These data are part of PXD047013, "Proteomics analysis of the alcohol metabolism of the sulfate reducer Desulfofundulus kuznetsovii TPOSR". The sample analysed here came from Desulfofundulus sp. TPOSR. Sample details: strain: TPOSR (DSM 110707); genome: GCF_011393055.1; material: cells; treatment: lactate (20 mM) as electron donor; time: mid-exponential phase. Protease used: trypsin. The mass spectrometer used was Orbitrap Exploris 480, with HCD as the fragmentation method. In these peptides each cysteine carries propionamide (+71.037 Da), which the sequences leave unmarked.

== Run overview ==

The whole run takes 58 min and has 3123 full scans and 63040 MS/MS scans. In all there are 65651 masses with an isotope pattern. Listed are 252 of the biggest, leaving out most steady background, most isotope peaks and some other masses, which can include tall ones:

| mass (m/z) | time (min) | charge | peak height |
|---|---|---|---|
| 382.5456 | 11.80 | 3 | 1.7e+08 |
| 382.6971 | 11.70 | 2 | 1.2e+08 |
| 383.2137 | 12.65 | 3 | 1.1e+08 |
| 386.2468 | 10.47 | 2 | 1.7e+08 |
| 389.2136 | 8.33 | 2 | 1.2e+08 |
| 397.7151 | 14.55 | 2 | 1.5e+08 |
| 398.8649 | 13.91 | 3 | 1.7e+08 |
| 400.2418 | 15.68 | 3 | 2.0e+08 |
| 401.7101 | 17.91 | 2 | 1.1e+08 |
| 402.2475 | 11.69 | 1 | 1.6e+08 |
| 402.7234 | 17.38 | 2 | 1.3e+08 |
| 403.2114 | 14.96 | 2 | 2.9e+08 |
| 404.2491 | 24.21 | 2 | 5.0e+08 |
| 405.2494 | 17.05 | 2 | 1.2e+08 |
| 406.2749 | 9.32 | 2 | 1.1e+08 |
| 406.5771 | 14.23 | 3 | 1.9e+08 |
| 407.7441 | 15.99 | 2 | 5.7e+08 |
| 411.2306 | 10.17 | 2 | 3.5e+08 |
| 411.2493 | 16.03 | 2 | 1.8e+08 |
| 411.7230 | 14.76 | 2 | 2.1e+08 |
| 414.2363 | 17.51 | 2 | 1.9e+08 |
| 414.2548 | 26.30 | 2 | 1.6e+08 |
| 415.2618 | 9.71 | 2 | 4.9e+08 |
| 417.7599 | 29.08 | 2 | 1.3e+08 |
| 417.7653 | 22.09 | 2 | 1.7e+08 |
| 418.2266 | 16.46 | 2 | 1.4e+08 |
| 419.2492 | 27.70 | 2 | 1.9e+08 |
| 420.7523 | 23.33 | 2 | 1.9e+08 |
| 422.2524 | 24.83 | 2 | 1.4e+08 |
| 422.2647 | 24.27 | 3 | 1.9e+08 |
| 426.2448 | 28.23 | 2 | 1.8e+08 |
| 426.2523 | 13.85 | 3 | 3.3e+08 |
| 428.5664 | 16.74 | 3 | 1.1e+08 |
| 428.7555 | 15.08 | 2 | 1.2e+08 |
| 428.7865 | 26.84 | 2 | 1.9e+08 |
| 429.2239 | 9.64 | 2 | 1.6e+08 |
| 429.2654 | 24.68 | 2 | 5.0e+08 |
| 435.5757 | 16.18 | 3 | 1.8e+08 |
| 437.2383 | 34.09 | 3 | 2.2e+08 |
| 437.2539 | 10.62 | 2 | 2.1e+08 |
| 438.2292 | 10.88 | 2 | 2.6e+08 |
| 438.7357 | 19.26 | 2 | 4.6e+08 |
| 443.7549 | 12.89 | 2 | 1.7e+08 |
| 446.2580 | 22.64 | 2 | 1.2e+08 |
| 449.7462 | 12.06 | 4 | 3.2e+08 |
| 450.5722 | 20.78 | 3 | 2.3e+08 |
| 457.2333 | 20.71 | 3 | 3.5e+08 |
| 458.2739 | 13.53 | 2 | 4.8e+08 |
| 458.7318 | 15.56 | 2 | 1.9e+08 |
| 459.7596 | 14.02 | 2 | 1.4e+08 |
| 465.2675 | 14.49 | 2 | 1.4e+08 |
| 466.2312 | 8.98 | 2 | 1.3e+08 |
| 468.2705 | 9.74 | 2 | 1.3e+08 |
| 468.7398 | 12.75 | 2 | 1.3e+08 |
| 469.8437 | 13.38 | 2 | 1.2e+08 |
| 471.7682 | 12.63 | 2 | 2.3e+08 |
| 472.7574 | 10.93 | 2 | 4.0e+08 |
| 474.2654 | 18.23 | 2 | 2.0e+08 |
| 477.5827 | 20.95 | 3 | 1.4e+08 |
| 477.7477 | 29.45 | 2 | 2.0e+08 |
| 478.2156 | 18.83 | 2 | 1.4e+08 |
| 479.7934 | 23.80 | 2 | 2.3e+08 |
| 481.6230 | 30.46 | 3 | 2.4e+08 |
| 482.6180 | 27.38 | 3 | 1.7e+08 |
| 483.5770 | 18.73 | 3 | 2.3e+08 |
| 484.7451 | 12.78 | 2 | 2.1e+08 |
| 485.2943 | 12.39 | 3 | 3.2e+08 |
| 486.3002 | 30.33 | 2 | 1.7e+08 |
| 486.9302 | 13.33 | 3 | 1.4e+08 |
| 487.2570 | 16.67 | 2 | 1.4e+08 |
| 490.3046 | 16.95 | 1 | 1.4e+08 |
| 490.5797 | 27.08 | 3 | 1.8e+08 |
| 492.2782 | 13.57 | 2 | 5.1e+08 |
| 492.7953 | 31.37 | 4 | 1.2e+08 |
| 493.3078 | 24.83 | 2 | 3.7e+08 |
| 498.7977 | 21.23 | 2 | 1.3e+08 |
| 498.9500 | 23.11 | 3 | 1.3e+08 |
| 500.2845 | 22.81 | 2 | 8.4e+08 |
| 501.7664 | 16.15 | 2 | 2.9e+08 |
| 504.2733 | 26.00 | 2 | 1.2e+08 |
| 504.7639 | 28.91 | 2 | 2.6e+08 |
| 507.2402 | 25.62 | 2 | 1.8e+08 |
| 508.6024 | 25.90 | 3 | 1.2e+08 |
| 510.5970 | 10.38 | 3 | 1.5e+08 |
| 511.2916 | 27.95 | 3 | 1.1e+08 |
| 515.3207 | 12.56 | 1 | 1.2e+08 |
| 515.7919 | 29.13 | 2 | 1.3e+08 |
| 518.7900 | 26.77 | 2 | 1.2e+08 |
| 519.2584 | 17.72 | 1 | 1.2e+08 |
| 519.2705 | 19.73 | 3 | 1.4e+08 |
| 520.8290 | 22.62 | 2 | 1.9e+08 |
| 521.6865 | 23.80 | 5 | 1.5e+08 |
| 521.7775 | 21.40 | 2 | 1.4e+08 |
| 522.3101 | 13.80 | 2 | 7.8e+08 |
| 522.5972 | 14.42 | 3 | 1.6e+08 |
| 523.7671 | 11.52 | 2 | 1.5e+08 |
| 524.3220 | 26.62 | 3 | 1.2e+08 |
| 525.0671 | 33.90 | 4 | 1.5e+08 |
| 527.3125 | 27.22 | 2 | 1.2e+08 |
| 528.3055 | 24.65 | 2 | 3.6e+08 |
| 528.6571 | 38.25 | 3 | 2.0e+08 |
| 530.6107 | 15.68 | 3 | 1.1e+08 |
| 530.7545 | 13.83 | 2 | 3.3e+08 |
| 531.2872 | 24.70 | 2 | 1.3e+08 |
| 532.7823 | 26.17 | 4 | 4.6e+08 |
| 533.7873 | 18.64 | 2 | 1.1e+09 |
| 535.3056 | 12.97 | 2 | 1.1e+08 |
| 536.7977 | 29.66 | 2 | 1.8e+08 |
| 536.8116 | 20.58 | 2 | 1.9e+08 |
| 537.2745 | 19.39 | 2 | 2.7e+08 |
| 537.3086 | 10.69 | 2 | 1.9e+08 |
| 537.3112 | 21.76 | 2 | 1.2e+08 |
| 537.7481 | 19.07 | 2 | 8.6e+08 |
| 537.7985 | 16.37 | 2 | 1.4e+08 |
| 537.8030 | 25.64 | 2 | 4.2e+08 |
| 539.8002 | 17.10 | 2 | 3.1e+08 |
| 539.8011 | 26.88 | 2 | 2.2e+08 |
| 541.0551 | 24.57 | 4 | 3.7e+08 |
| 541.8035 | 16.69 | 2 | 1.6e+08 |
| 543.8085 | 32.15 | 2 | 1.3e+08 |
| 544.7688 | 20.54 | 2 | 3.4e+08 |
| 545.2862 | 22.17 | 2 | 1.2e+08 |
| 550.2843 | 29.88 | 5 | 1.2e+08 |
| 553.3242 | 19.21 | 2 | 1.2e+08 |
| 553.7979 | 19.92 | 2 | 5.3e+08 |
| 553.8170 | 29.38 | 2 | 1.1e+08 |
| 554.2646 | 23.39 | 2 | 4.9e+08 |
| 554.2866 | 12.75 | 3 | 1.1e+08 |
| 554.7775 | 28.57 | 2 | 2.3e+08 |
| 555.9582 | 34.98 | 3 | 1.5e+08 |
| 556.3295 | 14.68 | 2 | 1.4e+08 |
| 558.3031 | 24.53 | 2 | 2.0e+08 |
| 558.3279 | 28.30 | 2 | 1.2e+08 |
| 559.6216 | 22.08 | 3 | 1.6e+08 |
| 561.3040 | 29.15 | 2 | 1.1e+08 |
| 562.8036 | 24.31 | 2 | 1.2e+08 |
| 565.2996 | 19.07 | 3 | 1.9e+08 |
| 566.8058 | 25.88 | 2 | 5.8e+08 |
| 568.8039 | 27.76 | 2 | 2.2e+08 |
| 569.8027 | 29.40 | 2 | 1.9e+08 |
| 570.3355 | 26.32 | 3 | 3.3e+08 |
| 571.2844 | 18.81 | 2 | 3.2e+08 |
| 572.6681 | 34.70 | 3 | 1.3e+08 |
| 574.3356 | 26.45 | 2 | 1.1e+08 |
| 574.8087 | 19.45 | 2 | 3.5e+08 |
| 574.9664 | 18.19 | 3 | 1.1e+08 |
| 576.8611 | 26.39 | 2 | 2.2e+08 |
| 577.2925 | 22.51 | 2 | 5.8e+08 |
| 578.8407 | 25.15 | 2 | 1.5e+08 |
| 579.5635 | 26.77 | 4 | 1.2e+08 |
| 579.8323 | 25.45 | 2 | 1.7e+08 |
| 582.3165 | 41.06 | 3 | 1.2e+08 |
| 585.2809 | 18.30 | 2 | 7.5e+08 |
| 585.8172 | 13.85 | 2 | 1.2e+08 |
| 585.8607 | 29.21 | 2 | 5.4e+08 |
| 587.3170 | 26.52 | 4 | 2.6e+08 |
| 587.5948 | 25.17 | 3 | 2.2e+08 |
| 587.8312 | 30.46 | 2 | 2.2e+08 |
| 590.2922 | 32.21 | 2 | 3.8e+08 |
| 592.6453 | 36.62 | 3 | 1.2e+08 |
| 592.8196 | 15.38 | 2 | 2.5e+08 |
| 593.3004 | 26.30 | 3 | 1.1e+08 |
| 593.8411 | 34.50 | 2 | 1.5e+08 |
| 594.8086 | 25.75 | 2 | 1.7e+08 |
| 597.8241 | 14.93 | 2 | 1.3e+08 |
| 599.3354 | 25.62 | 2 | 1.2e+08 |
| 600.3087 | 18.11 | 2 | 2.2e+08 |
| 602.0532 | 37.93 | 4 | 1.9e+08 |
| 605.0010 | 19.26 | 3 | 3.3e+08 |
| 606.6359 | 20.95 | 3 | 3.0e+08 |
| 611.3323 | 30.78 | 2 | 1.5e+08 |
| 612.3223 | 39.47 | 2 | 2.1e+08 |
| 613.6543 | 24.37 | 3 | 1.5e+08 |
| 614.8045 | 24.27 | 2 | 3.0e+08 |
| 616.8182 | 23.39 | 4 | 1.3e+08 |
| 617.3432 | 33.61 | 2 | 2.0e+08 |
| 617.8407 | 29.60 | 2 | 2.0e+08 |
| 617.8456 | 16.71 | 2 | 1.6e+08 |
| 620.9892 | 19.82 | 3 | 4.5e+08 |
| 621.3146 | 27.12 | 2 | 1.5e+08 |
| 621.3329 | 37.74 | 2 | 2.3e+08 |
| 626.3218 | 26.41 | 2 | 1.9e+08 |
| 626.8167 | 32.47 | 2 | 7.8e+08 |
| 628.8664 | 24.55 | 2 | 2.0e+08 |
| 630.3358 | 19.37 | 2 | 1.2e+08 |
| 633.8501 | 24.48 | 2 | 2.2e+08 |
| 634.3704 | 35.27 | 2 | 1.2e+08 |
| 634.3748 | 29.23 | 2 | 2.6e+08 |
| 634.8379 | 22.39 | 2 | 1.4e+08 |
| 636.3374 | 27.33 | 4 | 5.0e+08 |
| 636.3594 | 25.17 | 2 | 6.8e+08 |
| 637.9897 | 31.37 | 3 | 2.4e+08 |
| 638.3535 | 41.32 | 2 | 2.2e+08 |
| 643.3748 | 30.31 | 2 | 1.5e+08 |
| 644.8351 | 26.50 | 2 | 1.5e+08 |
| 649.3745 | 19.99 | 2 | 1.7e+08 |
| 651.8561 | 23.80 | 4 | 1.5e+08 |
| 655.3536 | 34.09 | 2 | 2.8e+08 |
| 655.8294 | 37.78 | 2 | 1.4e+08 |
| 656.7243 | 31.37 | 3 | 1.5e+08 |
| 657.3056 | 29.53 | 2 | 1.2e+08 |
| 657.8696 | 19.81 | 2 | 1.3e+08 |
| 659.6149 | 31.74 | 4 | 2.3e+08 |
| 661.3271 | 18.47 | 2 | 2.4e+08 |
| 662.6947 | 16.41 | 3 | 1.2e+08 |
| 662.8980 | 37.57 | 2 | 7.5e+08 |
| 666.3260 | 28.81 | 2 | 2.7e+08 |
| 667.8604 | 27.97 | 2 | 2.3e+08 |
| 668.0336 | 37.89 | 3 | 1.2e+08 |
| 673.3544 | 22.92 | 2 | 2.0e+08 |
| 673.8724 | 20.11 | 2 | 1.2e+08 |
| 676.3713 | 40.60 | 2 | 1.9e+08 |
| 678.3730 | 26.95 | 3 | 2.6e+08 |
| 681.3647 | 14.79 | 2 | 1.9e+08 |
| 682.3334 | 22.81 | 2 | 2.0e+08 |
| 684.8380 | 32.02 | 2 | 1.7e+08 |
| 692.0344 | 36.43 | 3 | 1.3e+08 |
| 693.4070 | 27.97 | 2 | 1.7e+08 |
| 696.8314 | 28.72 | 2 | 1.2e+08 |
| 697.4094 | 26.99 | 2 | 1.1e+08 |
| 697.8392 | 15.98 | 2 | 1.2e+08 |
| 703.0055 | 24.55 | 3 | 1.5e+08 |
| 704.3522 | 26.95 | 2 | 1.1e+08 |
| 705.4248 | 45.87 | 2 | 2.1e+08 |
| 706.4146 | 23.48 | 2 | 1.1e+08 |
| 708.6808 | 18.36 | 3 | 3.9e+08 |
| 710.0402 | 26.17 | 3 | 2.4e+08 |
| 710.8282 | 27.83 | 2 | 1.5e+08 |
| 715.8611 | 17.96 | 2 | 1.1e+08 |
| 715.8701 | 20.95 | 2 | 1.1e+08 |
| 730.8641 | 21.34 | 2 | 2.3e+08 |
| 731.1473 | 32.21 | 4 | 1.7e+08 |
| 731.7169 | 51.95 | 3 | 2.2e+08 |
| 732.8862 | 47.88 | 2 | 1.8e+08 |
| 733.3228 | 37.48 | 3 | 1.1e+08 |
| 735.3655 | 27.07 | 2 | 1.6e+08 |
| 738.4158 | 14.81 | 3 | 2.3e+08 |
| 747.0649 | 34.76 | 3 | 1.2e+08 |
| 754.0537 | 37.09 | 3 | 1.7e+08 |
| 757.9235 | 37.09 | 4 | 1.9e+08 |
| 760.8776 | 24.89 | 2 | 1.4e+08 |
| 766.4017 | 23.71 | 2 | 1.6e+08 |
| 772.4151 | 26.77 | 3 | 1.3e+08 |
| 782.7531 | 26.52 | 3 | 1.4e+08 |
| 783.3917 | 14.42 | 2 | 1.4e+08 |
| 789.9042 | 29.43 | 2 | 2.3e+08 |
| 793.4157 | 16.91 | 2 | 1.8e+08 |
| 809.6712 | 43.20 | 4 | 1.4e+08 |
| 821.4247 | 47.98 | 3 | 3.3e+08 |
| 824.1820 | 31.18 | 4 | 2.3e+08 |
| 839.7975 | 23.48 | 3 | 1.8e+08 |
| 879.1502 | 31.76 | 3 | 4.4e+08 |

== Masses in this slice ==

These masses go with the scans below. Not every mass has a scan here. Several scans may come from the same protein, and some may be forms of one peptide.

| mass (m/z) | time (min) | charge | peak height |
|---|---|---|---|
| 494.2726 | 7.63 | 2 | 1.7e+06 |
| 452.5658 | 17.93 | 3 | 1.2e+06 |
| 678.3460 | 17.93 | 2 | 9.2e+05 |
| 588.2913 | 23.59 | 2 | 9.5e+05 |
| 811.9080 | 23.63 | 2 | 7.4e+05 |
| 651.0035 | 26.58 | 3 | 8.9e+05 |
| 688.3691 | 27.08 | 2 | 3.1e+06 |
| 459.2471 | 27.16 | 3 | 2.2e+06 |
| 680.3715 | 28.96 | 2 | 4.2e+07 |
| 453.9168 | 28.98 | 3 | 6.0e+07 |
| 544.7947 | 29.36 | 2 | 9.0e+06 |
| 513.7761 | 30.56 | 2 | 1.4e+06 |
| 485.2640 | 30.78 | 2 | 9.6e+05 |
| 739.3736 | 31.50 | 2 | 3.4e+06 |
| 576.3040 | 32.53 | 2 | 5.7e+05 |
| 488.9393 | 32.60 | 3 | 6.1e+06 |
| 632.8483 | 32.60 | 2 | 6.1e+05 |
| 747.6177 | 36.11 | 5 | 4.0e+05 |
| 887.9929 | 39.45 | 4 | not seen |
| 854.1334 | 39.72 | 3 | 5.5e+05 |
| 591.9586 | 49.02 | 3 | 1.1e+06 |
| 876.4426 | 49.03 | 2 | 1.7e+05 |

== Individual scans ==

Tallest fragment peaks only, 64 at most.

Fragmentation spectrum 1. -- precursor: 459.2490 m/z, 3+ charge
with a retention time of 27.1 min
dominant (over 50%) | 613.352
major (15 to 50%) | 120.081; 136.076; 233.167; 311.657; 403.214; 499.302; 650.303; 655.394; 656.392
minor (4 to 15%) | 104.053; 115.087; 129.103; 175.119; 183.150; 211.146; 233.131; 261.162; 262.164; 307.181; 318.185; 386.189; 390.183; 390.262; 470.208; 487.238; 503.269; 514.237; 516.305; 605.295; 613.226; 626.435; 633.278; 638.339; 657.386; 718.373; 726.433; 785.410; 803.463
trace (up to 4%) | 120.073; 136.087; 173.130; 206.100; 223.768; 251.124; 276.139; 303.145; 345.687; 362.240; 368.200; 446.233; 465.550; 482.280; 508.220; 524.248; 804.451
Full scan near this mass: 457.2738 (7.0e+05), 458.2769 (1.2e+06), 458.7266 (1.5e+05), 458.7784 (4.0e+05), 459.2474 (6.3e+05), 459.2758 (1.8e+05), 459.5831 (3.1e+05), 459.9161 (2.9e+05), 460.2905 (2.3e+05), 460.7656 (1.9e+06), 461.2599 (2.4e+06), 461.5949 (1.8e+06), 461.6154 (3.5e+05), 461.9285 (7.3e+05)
What each peak is: 175.119 (y1); 403.214 (y3); 516.305 (y4); 613.352 (y5); 307.181 (y5(2+)); 726.433 (y6); 276.139 (b2); 390.183 (b3); 487.238 (b4); 650.303 (b5); 386.189 (y3-NH3); 470.208 (b4-NH3); 633.278 (b5-NH3); 183.150 (internal LP-CO); 211.146 (internal LP); 104.053 (immonium M); 136.076 (immonium Y)
Putative peptide: M(+15.99)KNPYLPLPMR, 99%
Source protein: NAD(P)H-flavin reductase (SAMN02745219_00969, A0A1M6DM10, Desulfofundulus thermosubterraneus)

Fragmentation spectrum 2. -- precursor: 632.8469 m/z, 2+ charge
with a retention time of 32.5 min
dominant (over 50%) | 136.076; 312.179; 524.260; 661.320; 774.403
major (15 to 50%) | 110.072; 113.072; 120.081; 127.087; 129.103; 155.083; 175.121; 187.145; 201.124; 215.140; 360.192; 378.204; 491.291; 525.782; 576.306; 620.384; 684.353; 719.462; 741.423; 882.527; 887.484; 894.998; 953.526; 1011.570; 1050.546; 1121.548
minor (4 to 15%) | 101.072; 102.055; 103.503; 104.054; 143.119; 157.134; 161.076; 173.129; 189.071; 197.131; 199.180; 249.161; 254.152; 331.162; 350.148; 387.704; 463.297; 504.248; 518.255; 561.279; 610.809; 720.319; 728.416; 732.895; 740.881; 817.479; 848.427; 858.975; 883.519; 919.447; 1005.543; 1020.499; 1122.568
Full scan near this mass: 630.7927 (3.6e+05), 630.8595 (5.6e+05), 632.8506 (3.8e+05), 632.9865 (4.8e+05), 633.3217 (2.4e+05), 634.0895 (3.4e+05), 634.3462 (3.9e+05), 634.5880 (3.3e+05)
What each peak is: 175.121 (y1); 312.179 (y2); 524.260 (y4); 661.320 (y5); 331.162 (y5(2+)); 774.403 (y6); 387.704 (y6(2+)); 887.484 (y7); 1050.546 (y8); 525.782 (y8(2+)); 576.306 (y9(2+)); 215.140 (b2); 378.204 (b3); 491.291 (b4); 741.423 (b6); 953.526 (b8); 197.131 (b2-H2O); 360.192 (b3-H2O); 187.145 (a2); 350.148 (internal HPD); 110.072 (immonium H); 136.076 (immonium Y)
Putative peptide: ITYILHPDHR, 99%
Source protein: NAD(P)H-flavin reductase (SAMN02745219_00969, A0A1M6DM10, Desulfofundulus thermosubterraneus)

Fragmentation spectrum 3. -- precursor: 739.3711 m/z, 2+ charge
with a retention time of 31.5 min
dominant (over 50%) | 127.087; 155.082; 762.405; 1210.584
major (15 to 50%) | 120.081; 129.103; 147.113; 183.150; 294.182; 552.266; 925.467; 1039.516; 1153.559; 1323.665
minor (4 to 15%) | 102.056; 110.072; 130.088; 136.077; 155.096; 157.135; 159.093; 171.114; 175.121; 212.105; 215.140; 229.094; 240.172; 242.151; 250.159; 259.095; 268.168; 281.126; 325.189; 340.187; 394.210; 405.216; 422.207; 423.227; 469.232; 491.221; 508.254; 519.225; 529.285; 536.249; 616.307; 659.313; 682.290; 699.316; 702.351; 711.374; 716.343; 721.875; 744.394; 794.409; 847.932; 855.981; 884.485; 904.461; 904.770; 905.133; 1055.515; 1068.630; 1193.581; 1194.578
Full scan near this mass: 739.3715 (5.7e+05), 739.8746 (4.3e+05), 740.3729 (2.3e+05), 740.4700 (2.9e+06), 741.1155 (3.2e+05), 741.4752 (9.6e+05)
What each peak is: 147.113 (y1); 294.182 (y2); 423.227 (y3); 552.266 (y4); 762.405 (y6); 925.467 (y7); 1039.516 (y8); 1153.559 (y9); 1210.584 (y10); 1323.665 (y11); 155.082 (b2); 268.168 (b3); 325.189 (b4); 716.343 (b7); 1055.515 (b10); 129.103 (y1-H2O); 130.088 (y1-NH3); 405.216 (y3-H2O); 744.394 (y6-H2O); 702.351 (y12-NH3(2+)); 250.159 (b3-H2O); 422.207 (b5-NH3); 536.249 (b6-NH3); 699.316 (b7-NH3); 127.087 (a2); 240.172 (a3); 171.114 (internal LG); 229.094 (internal NN); 259.095 (internal EE); 340.187 (internal PIE); 469.232 (internal PIEE); 102.056 (immonium E); 120.081 (immonium F); 136.077 (immonium Y)
Putative peptide: GPLGNNYPIEEFK, 99%
Source protein: NAD(P)H-flavin reductase (SAMN02745219_00969, A0A1M6DM10, Desulfofundulus thermosubterraneus)

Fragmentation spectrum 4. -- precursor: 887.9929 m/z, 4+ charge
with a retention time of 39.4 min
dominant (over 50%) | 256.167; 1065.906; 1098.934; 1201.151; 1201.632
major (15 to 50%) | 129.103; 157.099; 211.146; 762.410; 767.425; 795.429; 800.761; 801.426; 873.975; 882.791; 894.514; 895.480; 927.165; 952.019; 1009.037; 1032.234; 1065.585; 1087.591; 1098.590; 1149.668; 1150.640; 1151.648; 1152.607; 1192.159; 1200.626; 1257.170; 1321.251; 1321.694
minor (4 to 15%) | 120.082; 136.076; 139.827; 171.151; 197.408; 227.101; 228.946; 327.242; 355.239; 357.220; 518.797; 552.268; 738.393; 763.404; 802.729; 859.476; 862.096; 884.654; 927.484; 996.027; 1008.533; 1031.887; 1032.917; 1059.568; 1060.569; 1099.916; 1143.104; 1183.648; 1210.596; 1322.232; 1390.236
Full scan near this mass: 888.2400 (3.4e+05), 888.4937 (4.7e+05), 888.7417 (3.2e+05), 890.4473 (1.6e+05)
What each peak is: no assignments
Putative peptide: unidentified

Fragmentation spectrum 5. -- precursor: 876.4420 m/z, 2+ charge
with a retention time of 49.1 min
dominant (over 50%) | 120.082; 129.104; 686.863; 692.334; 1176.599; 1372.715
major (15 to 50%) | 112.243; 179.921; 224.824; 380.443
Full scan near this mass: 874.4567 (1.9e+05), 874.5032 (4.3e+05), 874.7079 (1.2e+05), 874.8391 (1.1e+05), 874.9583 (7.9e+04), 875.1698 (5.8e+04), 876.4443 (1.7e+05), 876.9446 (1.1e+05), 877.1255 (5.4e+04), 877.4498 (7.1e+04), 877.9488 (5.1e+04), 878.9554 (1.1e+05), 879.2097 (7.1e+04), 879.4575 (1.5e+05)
What each peak is: 692.334 (y6); 1176.599 (y10); 1372.715 (y12); 686.863 (y12(2+)); 120.082 (immonium F)
Putative peptide: FTMPVLEELGFSPER, 60%
Source protein: a variant or close relative of NAD(P)H-flavin reductase (SAMN02745219_00969, A0A1M6DM10, Desulfofundulus thermosubterraneus), if the peptide is right

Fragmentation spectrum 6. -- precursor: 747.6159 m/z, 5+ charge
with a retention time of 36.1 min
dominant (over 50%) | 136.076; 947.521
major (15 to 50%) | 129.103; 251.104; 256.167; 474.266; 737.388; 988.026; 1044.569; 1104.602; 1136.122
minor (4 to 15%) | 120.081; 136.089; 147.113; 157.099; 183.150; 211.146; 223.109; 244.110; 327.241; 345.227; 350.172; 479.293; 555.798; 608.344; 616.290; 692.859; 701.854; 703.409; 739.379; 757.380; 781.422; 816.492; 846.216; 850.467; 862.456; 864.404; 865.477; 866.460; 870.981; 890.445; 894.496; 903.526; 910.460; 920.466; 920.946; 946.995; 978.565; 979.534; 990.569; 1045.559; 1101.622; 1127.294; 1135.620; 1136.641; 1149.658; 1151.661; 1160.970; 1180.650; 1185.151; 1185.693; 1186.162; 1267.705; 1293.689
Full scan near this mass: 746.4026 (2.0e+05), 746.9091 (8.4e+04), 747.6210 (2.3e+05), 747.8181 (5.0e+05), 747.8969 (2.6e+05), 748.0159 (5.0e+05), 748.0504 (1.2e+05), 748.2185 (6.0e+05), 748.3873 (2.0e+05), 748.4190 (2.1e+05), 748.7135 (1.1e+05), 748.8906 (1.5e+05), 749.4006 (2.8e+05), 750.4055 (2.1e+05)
What each peak is: 147.113 (y1); 479.293 (y4); 608.344 (y5); 737.388 (y6); 850.467 (y7); 947.521 (y8); 474.266 (y8(2+)); 555.798 (y9(2+)); 988.026 (y18(2+)); 1044.569 (y19(2+)); 862.456 (y24(3+)); 1127.294 (y31(3+)); 157.099 (b2); 256.167 (b3); 1149.658 (b11); 1135.620 (y21-H2O(2+)); 1136.122 (y21-NH3(2+)); 129.103 (a2); 183.150 (internal LP-CO); 211.146 (internal LP); 120.081 (immonium F); 136.076 (immonium Y)
Putative peptide: VGVVTTTLHQLPE(+14.02)GTVLGVRGPLGNNYPIEEFKGK, 35%
Source protein: NAD(P)H-flavin reductase (SAMN02745219_00969, A0A1M6DM10, Desulfofundulus thermosubterraneus), if the peptide is right

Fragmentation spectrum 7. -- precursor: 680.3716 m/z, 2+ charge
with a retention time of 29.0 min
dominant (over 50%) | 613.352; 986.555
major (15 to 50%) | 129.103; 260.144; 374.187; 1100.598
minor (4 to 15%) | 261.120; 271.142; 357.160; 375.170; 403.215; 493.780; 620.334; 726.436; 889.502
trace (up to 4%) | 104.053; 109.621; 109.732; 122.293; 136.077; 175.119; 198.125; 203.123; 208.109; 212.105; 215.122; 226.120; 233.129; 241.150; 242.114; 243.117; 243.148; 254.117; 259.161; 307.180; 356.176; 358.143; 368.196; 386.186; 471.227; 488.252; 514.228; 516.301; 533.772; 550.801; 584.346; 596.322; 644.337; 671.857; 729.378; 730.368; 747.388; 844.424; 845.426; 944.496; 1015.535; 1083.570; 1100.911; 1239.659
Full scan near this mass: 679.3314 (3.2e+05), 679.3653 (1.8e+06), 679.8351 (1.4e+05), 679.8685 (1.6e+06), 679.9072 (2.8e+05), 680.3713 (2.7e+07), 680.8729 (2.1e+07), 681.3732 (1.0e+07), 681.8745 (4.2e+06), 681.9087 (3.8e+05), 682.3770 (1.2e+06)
Relative to scan 1, this peptide measures about 16.00 Da lighter. Recurring here: that scan's y1, y3, y4, y5, y5(2+) and y6. Shifted by that mass: that scan's b2 to 260.144, b3 to 374.187.
What each peak is: 175.119 (y1); 403.215 (y3); 516.301 (y4); 613.352 (y5); 307.180 (y5(2+)); 726.436 (y6); 889.502 (y7); 986.555 (y8); 493.780 (y8(2+)); 1100.598 (y9); 550.801 (y9(2+)); 260.144 (b2); 374.187 (b3); 747.388 (b6); 386.186 (y3-NH3); 596.322 (y5-NH3); 1083.570 (y9-NH3); 243.117 (b2-NH3); 356.176 (b3-H2O); 357.160 (b3-NH3); 729.378 (b6-H2O); 730.368 (b6-NH3); 671.857 (prec-NH3(2+)); 212.105 (internal NP); 243.148 (internal KN); 375.170 (internal NPY); 488.252 (internal NPYL); 584.346 (internal PYLPL); 104.053 (immonium M); 136.077 (immonium Y)
Putative peptide: MKNPYLPLPMR, 99%
Source protein: NAD(P)H-flavin reductase (SAMN02745219_00969, A0A1M6DM10, Desulfofundulus thermosubterraneus)

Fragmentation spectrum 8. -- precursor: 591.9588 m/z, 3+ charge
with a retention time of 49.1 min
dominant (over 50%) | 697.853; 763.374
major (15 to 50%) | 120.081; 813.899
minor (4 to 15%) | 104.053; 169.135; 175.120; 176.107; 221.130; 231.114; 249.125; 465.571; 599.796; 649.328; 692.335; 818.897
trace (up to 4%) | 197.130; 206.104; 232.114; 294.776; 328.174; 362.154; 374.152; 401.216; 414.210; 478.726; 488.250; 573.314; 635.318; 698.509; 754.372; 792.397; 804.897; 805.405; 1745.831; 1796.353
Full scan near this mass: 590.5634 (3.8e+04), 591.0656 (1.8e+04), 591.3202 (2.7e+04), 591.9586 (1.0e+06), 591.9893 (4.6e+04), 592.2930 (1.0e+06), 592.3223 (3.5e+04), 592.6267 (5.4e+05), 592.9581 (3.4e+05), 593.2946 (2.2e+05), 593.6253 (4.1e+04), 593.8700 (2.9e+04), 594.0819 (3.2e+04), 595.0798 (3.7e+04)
What each peak is: 175.120 (y1); 401.216 (y3); 488.250 (y4); 635.318 (y5); 692.335 (y6); 478.726 (y8(2+)); 599.796 (y10(2+)); 649.328 (y11(2+)); 697.853 (y12(2+)); 465.571 (y12(3+)); 763.374 (y13(2+)); 813.899 (y14(2+)); 249.125 (b2); 754.372 (y13-H2O(2+)); 804.897 (y14-H2O(2+)); 231.114 (b2-H2O); 362.154 (b3-H2O); 221.130 (a2); 169.135 (internal PV-CO); 197.130 (internal PV); 104.053 (immonium M); 120.081 (immonium F); 805.405 (y14-H2O(2+) isotope)
Putative peptide: FTMPVLEELGFSPER plus a sodium ion in place of a proton (+21.982 Da), site not determined, 90%
Source protein: a variant or close relative of NAD(P)H-flavin reductase (SAMN02745219_00969, A0A1M6DM10, Desulfofundulus thermosubterraneus)

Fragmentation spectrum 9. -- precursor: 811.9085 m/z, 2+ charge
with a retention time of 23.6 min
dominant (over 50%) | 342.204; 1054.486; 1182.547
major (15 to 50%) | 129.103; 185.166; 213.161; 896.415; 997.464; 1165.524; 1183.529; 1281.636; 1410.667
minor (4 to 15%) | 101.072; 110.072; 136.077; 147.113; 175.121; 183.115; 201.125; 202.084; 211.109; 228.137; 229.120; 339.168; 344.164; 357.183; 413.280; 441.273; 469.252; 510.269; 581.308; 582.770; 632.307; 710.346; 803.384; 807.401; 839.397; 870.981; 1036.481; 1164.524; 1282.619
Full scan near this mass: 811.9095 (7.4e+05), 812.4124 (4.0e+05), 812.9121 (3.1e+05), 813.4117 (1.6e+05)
What each peak is: 175.121 (y1); 510.269 (y4); 581.308 (y5); 710.346 (y6); 839.397 (y7); 896.415 (y8); 997.464 (y9); 1054.486 (y10); 1182.547 (y11); 1410.667 (y13); 213.161 (b2); 342.204 (b3); 441.273 (b4); 1036.481 (y10-H2O); 1165.524 (y11-NH3); 582.770 (y11-H2O(2+)); 632.307 (y12-H2O(2+)); 185.166 (a2); 413.280 (a4); 201.125 (internal VE-CO); 211.109 (internal VE-H2O); 228.137 (internal VQ); 229.120 (internal VE); 101.072 (immonium Q)
Putative peptide: LVEVQGTGEEASFTR, 99%
Source protein: Ribonuclease PH (rph, A0A1M6IZS8, Desulfofundulus thermosubterraneus)

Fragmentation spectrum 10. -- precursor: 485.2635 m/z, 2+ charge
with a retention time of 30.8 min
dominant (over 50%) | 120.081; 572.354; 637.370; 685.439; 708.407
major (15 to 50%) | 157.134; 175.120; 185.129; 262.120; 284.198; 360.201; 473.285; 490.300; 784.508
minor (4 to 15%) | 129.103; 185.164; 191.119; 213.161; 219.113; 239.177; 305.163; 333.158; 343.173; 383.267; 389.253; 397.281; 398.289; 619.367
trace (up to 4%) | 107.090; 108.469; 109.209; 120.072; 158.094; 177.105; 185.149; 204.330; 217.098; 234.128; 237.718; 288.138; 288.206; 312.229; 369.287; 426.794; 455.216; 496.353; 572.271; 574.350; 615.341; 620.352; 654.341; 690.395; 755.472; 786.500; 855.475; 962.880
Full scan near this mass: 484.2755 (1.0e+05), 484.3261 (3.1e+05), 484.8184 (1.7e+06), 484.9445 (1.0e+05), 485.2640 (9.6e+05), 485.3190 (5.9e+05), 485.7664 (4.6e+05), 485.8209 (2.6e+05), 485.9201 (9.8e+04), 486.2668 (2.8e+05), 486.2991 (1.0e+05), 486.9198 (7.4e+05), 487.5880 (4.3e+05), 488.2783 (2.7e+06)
What each peak is: 175.120 (y1); 288.206 (y2); 389.253 (y3); 490.300 (y4); 637.370 (y5); 708.407 (y6); 855.475 (y7); 262.120 (b3); 333.158 (b4); 158.094 (y1-NH3); 690.395 (y6-H2O); 234.128 (a3); 305.163 (a4); 191.119 (internal FA-CO); 219.113 (internal FA); 120.081 (immonium F)
Putative peptide: GGFAFTTLR, 99%
Source protein: NAD(P)H-flavin reductase (SAMN02745219_00969, A0A1M6DM10, Desulfofundulus thermosubterraneus)

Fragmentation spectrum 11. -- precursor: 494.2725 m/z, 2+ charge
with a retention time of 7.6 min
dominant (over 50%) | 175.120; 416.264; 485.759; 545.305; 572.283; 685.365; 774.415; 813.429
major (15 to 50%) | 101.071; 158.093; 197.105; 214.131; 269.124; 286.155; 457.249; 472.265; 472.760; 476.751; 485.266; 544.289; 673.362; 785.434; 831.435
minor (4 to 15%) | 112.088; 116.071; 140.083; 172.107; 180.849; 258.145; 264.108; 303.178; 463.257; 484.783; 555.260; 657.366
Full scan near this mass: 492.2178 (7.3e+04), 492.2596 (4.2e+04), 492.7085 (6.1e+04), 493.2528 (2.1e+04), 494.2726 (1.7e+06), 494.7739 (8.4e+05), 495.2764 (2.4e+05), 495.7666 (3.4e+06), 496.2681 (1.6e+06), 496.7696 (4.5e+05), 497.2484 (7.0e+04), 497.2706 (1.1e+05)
What each peak is: 175.120 (y1); 303.178 (y2); 416.264 (y3); 545.305 (y4); 673.362 (y5); 774.415 (y6); 214.131 (b2); 572.283 (b5); 685.365 (b6); 813.429 (b7); 158.093 (y1-NH3); 286.155 (y2-NH3); 457.249 (y7-NH3(2+)); 197.105 (b2-NH3); 555.260 (b5-NH3); 544.289 (a5); 657.366 (a6); 785.434 (a7); 485.266 (prec-H2O(2+)); 485.759 (prec-NH3(2+)); 101.071 (immonium Q); 112.088 (immonium R-NH3)
Putative peptide: GRTQEIQR, 99%
Source protein: Ribonuclease PH (rph, A0A1M6IZS8, Desulfofundulus thermosubterraneus)

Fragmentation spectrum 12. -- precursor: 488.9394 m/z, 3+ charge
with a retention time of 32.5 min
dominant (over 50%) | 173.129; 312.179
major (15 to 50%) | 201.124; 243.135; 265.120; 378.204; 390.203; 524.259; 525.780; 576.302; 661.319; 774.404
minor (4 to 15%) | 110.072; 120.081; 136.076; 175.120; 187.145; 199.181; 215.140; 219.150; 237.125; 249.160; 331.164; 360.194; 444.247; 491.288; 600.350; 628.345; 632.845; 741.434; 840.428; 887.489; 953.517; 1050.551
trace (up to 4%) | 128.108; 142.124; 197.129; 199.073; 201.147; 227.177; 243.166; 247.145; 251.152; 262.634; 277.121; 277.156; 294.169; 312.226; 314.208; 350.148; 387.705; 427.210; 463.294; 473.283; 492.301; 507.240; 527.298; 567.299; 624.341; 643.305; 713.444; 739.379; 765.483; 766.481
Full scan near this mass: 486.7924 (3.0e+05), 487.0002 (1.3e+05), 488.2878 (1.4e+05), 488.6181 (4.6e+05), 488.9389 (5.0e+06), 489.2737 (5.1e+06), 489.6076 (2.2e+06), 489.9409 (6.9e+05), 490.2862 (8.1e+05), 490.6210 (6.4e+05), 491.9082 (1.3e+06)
Relative to scan 2, this peptide measures about 200.12 Da heavier. The two peak together, so the shorter may have broken off the longer in the ion source. Shared peaks include scan 2's y5, y5(2+), y6, y6(2+), y7, y8, y8(2+) and y9(2+).
What each peak is: 175.120 (y1); 312.179 (y2); 427.210 (y3); 524.259 (y4); 262.634 (y4(2+)); 661.319 (y5); 331.164 (y5(2+)); 774.404 (y6); 387.705 (y6(2+)); 887.489 (y7); 444.247 (y7(2+)); 1050.551 (y8); 525.780 (y8(2+)); 576.302 (y9(2+)); 632.845 (y10(2+)); 201.124 (b2); 314.208 (b3); 294.169 (y2-H2O); 643.305 (y5-H2O); 567.299 (y9-H2O(2+)); 173.129 (a2); 187.145 (internal IT-CO); 197.129 (internal IT-H2O); 199.181 (internal LI-CO); 215.140 (internal IT); 227.177 (internal LI); 237.125 (internal TY-CO); 249.160 (internal YI-CO); 251.152 (internal LH); 265.120 (internal TY); 277.156 (internal YI); 350.148 (internal HPD); 360.194 (internal ITY-H2O); 378.204 (internal ITY); 491.288 (internal LITY); 527.298 (internal YILH); 110.072 (immonium H); 136.076 (immonium Y)
Putative peptide: SLITYILHPDHR, 99%
Source protein: NAD(P)H-flavin reductase (SAMN02745219_00969, A0A1M6DM10, Desulfofundulus thermosubterraneus)

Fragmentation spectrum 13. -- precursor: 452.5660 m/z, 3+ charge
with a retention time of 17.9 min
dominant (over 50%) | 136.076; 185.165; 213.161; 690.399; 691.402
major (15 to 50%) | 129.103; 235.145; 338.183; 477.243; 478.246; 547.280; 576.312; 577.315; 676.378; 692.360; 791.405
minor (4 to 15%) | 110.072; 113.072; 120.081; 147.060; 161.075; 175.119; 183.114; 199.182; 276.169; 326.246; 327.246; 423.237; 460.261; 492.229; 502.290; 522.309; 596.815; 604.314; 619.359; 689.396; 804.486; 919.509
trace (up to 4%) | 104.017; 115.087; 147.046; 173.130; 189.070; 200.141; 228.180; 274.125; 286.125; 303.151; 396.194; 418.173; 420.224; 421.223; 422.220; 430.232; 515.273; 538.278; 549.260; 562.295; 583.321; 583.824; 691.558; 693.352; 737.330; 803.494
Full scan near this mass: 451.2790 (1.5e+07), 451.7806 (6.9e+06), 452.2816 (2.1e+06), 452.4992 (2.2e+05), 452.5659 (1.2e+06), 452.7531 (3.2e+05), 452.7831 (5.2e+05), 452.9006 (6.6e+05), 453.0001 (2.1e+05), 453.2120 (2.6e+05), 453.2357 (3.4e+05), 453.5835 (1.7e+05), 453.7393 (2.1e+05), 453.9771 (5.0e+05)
What each peak is: 175.119 (y1); 276.169 (y2); 423.237 (y3); 522.309 (y4); 619.359 (y5); 676.378 (y6); 791.405 (y7); 919.509 (y8); 460.261 (y8(2+)); 547.280 (y9(2+)); 596.815 (y10(2+)); 737.330 (b6); 538.278 (y9-H2O(2+)); 235.145 (a2); 120.081 (immonium F); 136.076 (immonium Y)
Putative peptide: YVCKDGPVFTR, 99%
Source protein: a variant or close relative of NAD(P)H-flavin reductase (SAMN02745219_00969, A0A1M6DM10, Desulfofundulus thermosubterraneus)
Likely also present: VILVGGSTR (2+, m/z 451.28): 213.161 (b2); 326.246 (b3); 420.224 (y4); 477.243 (y5); 576.312 (y6); 689.396 (y7)

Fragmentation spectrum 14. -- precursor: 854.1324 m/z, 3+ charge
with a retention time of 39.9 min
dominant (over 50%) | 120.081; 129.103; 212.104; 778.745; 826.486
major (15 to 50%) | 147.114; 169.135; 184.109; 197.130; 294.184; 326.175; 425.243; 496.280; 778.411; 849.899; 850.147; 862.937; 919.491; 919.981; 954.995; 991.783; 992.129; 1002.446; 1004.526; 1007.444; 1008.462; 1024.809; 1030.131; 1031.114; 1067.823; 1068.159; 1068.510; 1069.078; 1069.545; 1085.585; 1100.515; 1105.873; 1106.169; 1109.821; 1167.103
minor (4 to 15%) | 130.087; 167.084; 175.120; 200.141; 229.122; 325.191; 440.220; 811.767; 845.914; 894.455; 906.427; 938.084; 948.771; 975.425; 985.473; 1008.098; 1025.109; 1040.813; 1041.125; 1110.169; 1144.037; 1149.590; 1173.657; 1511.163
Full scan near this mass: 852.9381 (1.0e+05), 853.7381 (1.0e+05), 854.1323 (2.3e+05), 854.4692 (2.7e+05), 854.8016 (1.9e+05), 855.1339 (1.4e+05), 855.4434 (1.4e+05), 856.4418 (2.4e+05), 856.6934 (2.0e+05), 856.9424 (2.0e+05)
What each peak is: no assignments
Putative peptide: no reliable match

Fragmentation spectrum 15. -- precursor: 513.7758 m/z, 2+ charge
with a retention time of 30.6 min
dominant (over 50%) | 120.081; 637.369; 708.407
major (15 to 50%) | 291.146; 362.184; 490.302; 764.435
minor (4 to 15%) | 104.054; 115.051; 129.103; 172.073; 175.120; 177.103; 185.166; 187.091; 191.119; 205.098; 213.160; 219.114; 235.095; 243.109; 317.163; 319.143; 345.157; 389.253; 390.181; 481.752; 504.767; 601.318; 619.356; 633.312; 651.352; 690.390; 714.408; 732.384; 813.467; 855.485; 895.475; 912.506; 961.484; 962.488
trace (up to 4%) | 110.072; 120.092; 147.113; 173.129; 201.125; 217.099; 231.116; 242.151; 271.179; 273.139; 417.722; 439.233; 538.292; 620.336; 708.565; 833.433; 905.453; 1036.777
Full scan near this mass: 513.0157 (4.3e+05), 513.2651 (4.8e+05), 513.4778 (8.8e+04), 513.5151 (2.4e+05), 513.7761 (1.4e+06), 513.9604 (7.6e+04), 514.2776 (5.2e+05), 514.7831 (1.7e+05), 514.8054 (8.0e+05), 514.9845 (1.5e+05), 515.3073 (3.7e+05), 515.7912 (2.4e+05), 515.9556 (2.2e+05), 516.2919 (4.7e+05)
Compared with scan 10, the neutral mass is about 57.02 Da heavier. The peaks in common include that scan's y1, y3, y4, y5, y6 and y7. Moved by the same mass: that scan's b3 to 319.143 (b4 here), b4 to 390.181 (b5 here).
What each peak is: 175.120 (y1); 389.253 (y3); 490.302 (y4); 637.369 (y5); 708.407 (y6); 855.485 (y7); 912.506 (y8); 115.051 (b2); 172.073 (b3); 319.143 (b4); 390.181 (b5); 271.179 (y2-NH3); 619.356 (y5-H2O); 620.336 (y5-NH3); 690.390 (y6-H2O); 895.475 (y8-NH3); 291.146 (a4); 362.184 (a5); 504.767 (prec-H2O(2+)); 177.103 (internal GF-CO); 191.119 (internal FA-CO); 205.098 (internal GF); 219.114 (internal FA); 120.081 (immonium F)
Putative peptide: GGGFAFTTLR, 99%
Source protein: NAD(P)H-flavin reductase (SAMN02745219_00969, A0A1M6DM10, Desulfofundulus thermosubterraneus)

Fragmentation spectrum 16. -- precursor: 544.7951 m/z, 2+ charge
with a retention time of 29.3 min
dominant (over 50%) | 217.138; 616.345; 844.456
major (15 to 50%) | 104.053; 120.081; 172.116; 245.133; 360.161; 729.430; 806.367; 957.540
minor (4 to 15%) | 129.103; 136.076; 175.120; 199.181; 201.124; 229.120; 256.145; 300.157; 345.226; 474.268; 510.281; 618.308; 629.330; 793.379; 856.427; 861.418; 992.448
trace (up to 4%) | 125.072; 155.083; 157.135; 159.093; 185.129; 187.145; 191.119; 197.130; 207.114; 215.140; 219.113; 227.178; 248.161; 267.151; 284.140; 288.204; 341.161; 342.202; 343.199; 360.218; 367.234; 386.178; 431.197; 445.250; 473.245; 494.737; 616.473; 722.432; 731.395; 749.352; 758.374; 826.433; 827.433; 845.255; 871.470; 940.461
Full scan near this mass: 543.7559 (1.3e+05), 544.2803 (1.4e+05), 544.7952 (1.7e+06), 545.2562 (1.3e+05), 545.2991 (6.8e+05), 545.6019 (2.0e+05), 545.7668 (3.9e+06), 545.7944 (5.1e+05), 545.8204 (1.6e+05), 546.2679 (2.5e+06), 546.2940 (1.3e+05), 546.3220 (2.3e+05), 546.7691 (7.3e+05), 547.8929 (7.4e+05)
What each peak is: 175.120 (y1); 288.204 (y2); 345.226 (y3); 474.268 (y4); 616.345 (y6); 729.430 (y7); 844.456 (y8); 957.540 (y9); 245.133 (b2); 360.161 (b3); 473.245 (b4); 827.433 (y8-NH3); 217.138 (a2); 445.250 (a4); 157.135 (internal LA-CO); 185.129 (internal LA); 201.124 (internal LD-CO); 229.120 (internal LD); 300.157 (internal DLA); 342.202 (internal LDL); 104.053 (immonium M)
Putative peptide: MLDLAAEGIR, 99%
Source protein: Ribonuclease PH (rph, A0A1M6IZS8, Desulfofundulus thermosubterraneus)

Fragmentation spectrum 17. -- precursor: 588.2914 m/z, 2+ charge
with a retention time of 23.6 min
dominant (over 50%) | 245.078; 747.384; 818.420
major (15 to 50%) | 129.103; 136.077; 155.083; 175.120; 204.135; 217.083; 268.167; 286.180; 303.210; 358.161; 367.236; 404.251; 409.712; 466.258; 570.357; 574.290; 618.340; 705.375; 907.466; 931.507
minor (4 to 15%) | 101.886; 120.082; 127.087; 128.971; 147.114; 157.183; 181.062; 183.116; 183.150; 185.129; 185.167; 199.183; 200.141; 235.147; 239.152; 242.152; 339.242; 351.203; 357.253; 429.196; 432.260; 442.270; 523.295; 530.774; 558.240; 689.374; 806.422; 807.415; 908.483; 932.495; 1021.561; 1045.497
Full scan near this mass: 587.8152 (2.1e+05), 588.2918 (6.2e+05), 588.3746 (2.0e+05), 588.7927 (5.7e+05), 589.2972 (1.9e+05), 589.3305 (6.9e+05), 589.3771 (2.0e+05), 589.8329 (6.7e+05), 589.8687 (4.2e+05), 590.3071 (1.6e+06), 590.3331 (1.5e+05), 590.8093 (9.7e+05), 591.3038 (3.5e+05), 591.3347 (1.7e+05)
What each peak is: 175.120 (y1); 303.210 (y2); 432.260 (y3); 618.340 (y4); 747.384 (y5); 818.420 (y6); 409.712 (y6(2+)); 931.507 (y7); 466.258 (y7(2+)); 530.774 (y8(2+)); 245.078 (b2); 358.161 (b3); 429.196 (b4); 558.240 (b5); 217.083 (a2); 185.129 (internal LA)
Putative peptide: DELAEWEKR, 99%
Source protein: NAD(P)H-flavin reductase (SAMN02745219_00969, A0A1M6DM10, Desulfofundulus thermosubterraneus)

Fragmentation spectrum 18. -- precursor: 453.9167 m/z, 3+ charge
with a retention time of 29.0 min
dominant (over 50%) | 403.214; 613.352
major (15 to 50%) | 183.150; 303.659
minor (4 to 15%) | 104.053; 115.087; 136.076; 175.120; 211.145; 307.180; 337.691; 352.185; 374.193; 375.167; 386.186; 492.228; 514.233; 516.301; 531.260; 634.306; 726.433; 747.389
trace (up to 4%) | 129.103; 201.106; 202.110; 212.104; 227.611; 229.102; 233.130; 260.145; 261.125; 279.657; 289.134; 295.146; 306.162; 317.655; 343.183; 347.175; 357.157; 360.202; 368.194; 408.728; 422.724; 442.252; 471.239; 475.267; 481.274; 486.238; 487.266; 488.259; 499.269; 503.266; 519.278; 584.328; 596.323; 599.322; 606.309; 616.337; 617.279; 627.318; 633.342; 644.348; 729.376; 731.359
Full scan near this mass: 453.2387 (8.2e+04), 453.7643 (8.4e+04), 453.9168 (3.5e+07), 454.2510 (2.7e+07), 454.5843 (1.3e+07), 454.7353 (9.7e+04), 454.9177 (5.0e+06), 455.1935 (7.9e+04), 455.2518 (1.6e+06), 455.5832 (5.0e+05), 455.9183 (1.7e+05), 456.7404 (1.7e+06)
The same neutral mass as scan 7, in a different charge state and at about the same time. Shared peaks include that scan's b3, b6, y1, y3, y4, y5, y5(2+) and y6.
What each peak is: 175.120 (y1); 306.162 (y2); 403.214 (y3); 202.110 (y3(2+)); 516.301 (y4); 613.352 (y5); 307.180 (y5(2+)); 726.433 (y6); 260.145 (b2); 374.193 (b3); 471.239 (b4); 634.306 (b5); 317.655 (b5(2+)); 747.389 (b6); 422.724 (b7(2+)); 289.134 (y2-NH3); 386.186 (y3-NH3); 499.269 (y4-NH3); 596.323 (y5-NH3); 357.157 (b3-NH3); 227.611 (b4-NH3(2+)); 617.279 (b5-NH3); 729.376 (b6-H2O); 519.278 (b9-NH3(2+)); 606.309 (a5); 183.150 (internal LP-CO); 201.106 (internal PM-CO); 211.145 (internal LP); 212.104 (internal NP); 229.102 (internal PM); 233.130 (internal PY-CO); 261.125 (internal PY); 375.167 (internal NPY); 503.266 (internal KNPY); 104.053 (immonium M); 136.076 (immonium Y)
Putative peptide: MKNPYLPLPMR, 99%
Source protein: NAD(P)H-flavin reductase (SAMN02745219_00969, A0A1M6DM10, Desulfofundulus thermosubterraneus)

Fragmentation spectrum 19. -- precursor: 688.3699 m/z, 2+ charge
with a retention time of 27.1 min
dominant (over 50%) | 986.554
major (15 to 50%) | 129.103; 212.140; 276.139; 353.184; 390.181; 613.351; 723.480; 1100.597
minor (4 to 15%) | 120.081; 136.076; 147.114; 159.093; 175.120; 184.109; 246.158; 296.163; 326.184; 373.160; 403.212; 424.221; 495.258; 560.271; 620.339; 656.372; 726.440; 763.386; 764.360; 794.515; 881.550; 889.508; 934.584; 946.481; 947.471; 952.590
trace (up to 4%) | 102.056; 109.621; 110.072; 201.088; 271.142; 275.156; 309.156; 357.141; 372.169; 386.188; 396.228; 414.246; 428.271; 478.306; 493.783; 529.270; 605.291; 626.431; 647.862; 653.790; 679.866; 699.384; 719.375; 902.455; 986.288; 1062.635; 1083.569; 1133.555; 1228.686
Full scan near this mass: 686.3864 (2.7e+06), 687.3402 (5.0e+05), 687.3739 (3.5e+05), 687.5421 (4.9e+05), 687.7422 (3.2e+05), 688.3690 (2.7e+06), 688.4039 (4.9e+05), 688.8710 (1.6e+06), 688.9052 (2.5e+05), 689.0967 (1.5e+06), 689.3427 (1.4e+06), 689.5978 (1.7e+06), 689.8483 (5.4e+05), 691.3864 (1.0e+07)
The same neutral mass as scan 1, in a different charge state and at about the same time. Shared peaks include that scan's b2, b3, y1, y3, y5 and y6.
What each peak is: 175.120 (y1); 403.212 (y3); 613.351 (y5); 726.440 (y6); 889.508 (y7); 986.554 (y8); 493.783 (y8(2+)); 1100.597 (y9); 1228.686 (y10); 276.139 (b2); 390.181 (b3); 763.386 (b6); 386.188 (y3-NH3); 1083.569 (y9-NH3); 212.140 (b2-CH4SO); 326.184 (b3-CH4SO); 372.169 (b3-H2O); 373.160 (b3-NH3); 699.384 (b6-CH4SO); 656.372 (prec-CH4SO(2+)); 679.866 (prec-NH3(2+)); 136.076 (immonium Y)
Putative peptide: M(+15.99)KNPYLPLPMR, 99%
Source protein: NAD(P)H-flavin reductase (SAMN02745219_00969, A0A1M6DM10, Desulfofundulus thermosubterraneus)

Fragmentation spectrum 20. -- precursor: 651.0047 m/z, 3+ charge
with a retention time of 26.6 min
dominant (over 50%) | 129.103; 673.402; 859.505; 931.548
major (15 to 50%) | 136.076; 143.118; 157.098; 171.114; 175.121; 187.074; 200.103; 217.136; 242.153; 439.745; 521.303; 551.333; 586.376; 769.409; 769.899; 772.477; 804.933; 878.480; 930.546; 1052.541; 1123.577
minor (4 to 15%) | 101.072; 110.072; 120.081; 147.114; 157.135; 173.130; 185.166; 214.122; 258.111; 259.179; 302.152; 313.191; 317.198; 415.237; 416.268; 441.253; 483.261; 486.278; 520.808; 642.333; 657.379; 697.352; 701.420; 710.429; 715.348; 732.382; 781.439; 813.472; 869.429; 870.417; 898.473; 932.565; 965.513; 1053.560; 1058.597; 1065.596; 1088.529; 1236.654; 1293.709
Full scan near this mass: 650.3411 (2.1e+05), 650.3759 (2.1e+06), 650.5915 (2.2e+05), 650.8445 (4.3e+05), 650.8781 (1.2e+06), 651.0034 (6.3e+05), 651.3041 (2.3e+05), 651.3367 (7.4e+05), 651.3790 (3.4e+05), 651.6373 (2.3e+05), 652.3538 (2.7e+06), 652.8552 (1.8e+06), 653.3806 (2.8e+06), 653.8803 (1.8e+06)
What each peak is: 147.114 (y1); 551.333 (y5); 781.439 (y7); 878.480 (y8); 439.745 (y8(2+)); 965.513 (y9); 483.261 (y9(2+)); 1052.541 (y10); 1123.577 (y11); 1236.654 (y12); 1293.709 (y13); 769.409 (y15(2+)); 804.933 (y16(2+)); 157.098 (b2); 214.122 (b3); 715.348 (b8); 129.103 (a2); 242.153 (internal GIA); 258.111 (internal GEA); 302.152 (internal PFG); 415.237 (internal PFGI); 486.278 (internal PFGIA); 110.072 (immonium H); 120.081 (immonium F)
Putative peptide: GVGEAPFGIASSPTEPGHLK, 99%
Source protein: NAD(P)H-flavin reductase (SAMN02745219_00969, A0A1M6DM10, Desulfofundulus thermosubterraneus)

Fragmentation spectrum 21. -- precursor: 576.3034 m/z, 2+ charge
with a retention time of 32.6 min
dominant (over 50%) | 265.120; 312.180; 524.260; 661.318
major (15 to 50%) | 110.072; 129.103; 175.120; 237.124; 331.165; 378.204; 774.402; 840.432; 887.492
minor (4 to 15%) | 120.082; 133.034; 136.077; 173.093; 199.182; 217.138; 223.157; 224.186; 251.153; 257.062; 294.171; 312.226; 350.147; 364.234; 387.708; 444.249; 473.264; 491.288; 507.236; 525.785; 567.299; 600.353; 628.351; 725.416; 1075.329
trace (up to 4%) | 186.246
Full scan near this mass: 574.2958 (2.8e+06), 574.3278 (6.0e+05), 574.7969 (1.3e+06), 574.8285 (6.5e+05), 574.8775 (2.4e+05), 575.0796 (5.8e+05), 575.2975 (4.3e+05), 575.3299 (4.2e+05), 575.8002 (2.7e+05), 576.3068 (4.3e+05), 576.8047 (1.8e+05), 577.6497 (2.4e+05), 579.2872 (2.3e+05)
Relative to scan 2, the neutral mass is about 113.09 Da lighter. The peaks in common include scan 2's y2, y4, y5, y5(2+), y6, y6(2+), y7 and y8(2+). Shifted by that mass: scan 2's b3 to 265.120 (b2 here), b4 to 378.204 (b3 here), b6 to 628.351 (b5 here), b8 to 840.432 (b7 here).
What each peak is: 175.120 (y1); 312.180 (y2); 524.260 (y4); 661.318 (y5); 331.165 (y5(2+)); 774.402 (y6); 387.708 (y6(2+)); 887.492 (y7); 444.249 (y7(2+)); 525.785 (y8(2+)); 265.120 (b2); 378.204 (b3); 491.288 (b4); 628.351 (b5); 840.432 (b7); 294.171 (y2-H2O); 507.236 (y4-NH3); 237.124 (a2); 600.353 (a5); 567.299 (prec-H2O(2+)); 223.157 (internal LH-CO); 251.153 (internal LH); 350.147 (internal HPD); 364.234 (internal ILH); 110.072 (immonium H); 136.077 (immonium Y)
Putative peptide: TYILHPDHR, 99%
Source protein: NAD(P)H-flavin reductase (SAMN02745219_00969, A0A1M6DM10, Desulfofundulus thermosubterraneus)

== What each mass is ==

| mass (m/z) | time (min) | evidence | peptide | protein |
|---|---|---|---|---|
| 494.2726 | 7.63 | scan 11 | GRTQEIQR | rph |
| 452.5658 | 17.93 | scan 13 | YVCKDGPVFTR | a variant or close relative of NAD(P)H-flavin reductase (A0A1M6DM10) |
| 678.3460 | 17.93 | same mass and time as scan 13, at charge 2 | YVCKDGPVFTR | a variant or close relative of NAD(P)H-flavin reductase (A0A1M6DM10) |
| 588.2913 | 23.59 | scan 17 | DELAEWEKR | NAD(P)H-flavin reductase (A0A1M6DM10) |
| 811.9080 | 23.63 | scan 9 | LVEVQGTGEEASFTR | rph |
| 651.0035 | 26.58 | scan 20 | GVGEAPFGIASSPTEPGHLK | NAD(P)H-flavin reductase (A0A1M6DM10) |
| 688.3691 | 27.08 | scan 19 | M(+15.99)KNPYLPLPMR | NAD(P)H-flavin reductase (A0A1M6DM10) |
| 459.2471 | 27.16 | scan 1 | M(+15.99)KNPYLPLPMR | NAD(P)H-flavin reductase (A0A1M6DM10) |
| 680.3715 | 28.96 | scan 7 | MKNPYLPLPMR | NAD(P)H-flavin reductase (A0A1M6DM10) |
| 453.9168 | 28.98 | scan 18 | MKNPYLPLPMR | NAD(P)H-flavin reductase (A0A1M6DM10) |
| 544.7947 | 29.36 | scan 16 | MLDLAAEGIR | rph |
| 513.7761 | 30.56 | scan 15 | GGGFAFTTLR | NAD(P)H-flavin reductase (A0A1M6DM10) |
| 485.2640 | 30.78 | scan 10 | GGFAFTTLR | NAD(P)H-flavin reductase (A0A1M6DM10) |
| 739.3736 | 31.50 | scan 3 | GPLGNNYPIEEFK | NAD(P)H-flavin reductase (A0A1M6DM10) |
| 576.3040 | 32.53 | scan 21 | TYILHPDHR | NAD(P)H-flavin reductase (A0A1M6DM10) |
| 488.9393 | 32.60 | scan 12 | SLITYILHPDHR | NAD(P)H-flavin reductase (A0A1M6DM10) |
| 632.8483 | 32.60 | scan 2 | ITYILHPDHR | NAD(P)H-flavin reductase (A0A1M6DM10) |
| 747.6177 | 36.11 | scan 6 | VGVVTTTLHQLPE(+14.02)GTVLGVRGPLGNNYPIEEFKGK (only a guess) | NAD(P)H-flavin reductase (A0A1M6DM10), if the peptide is right |
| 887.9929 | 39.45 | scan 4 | unassigned | - |
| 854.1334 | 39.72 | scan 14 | unassigned | - |
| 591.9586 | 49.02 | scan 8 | FTMPVLEELGFSPER and a sodium ion in place of a proton (+21.982 Da), position not fixed by the fragments | a variant or close relative of NAD(P)H-flavin reductase (A0A1M6DM10) |
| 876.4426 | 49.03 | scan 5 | FTMPVLEELGFSPER (uncertain) | a variant or close relative of NAD(P)H-flavin reductase (A0A1M6DM10), if the peptide is right |

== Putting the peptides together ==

- Scans 1, 2, 3, 7, 8, 10, 12, 13, 15, 17, 18, 19, 20 and 21: 11 peptides of NAD(P)H-flavin reductase (SAMN02745219_00969, A0A1M6DM10, Desulfofundulus thermosubterraneus) or of its close relatives. Scans 5 and 6 may belong here too.
- Scans 9, 11 and 16: 3 peptides of Ribonuclease PH (rph, A0A1M6IZS8, Desulfofundulus thermosubterraneus). These scans cover residues 84-91, 196-210 and 216-225 of its 261 residues.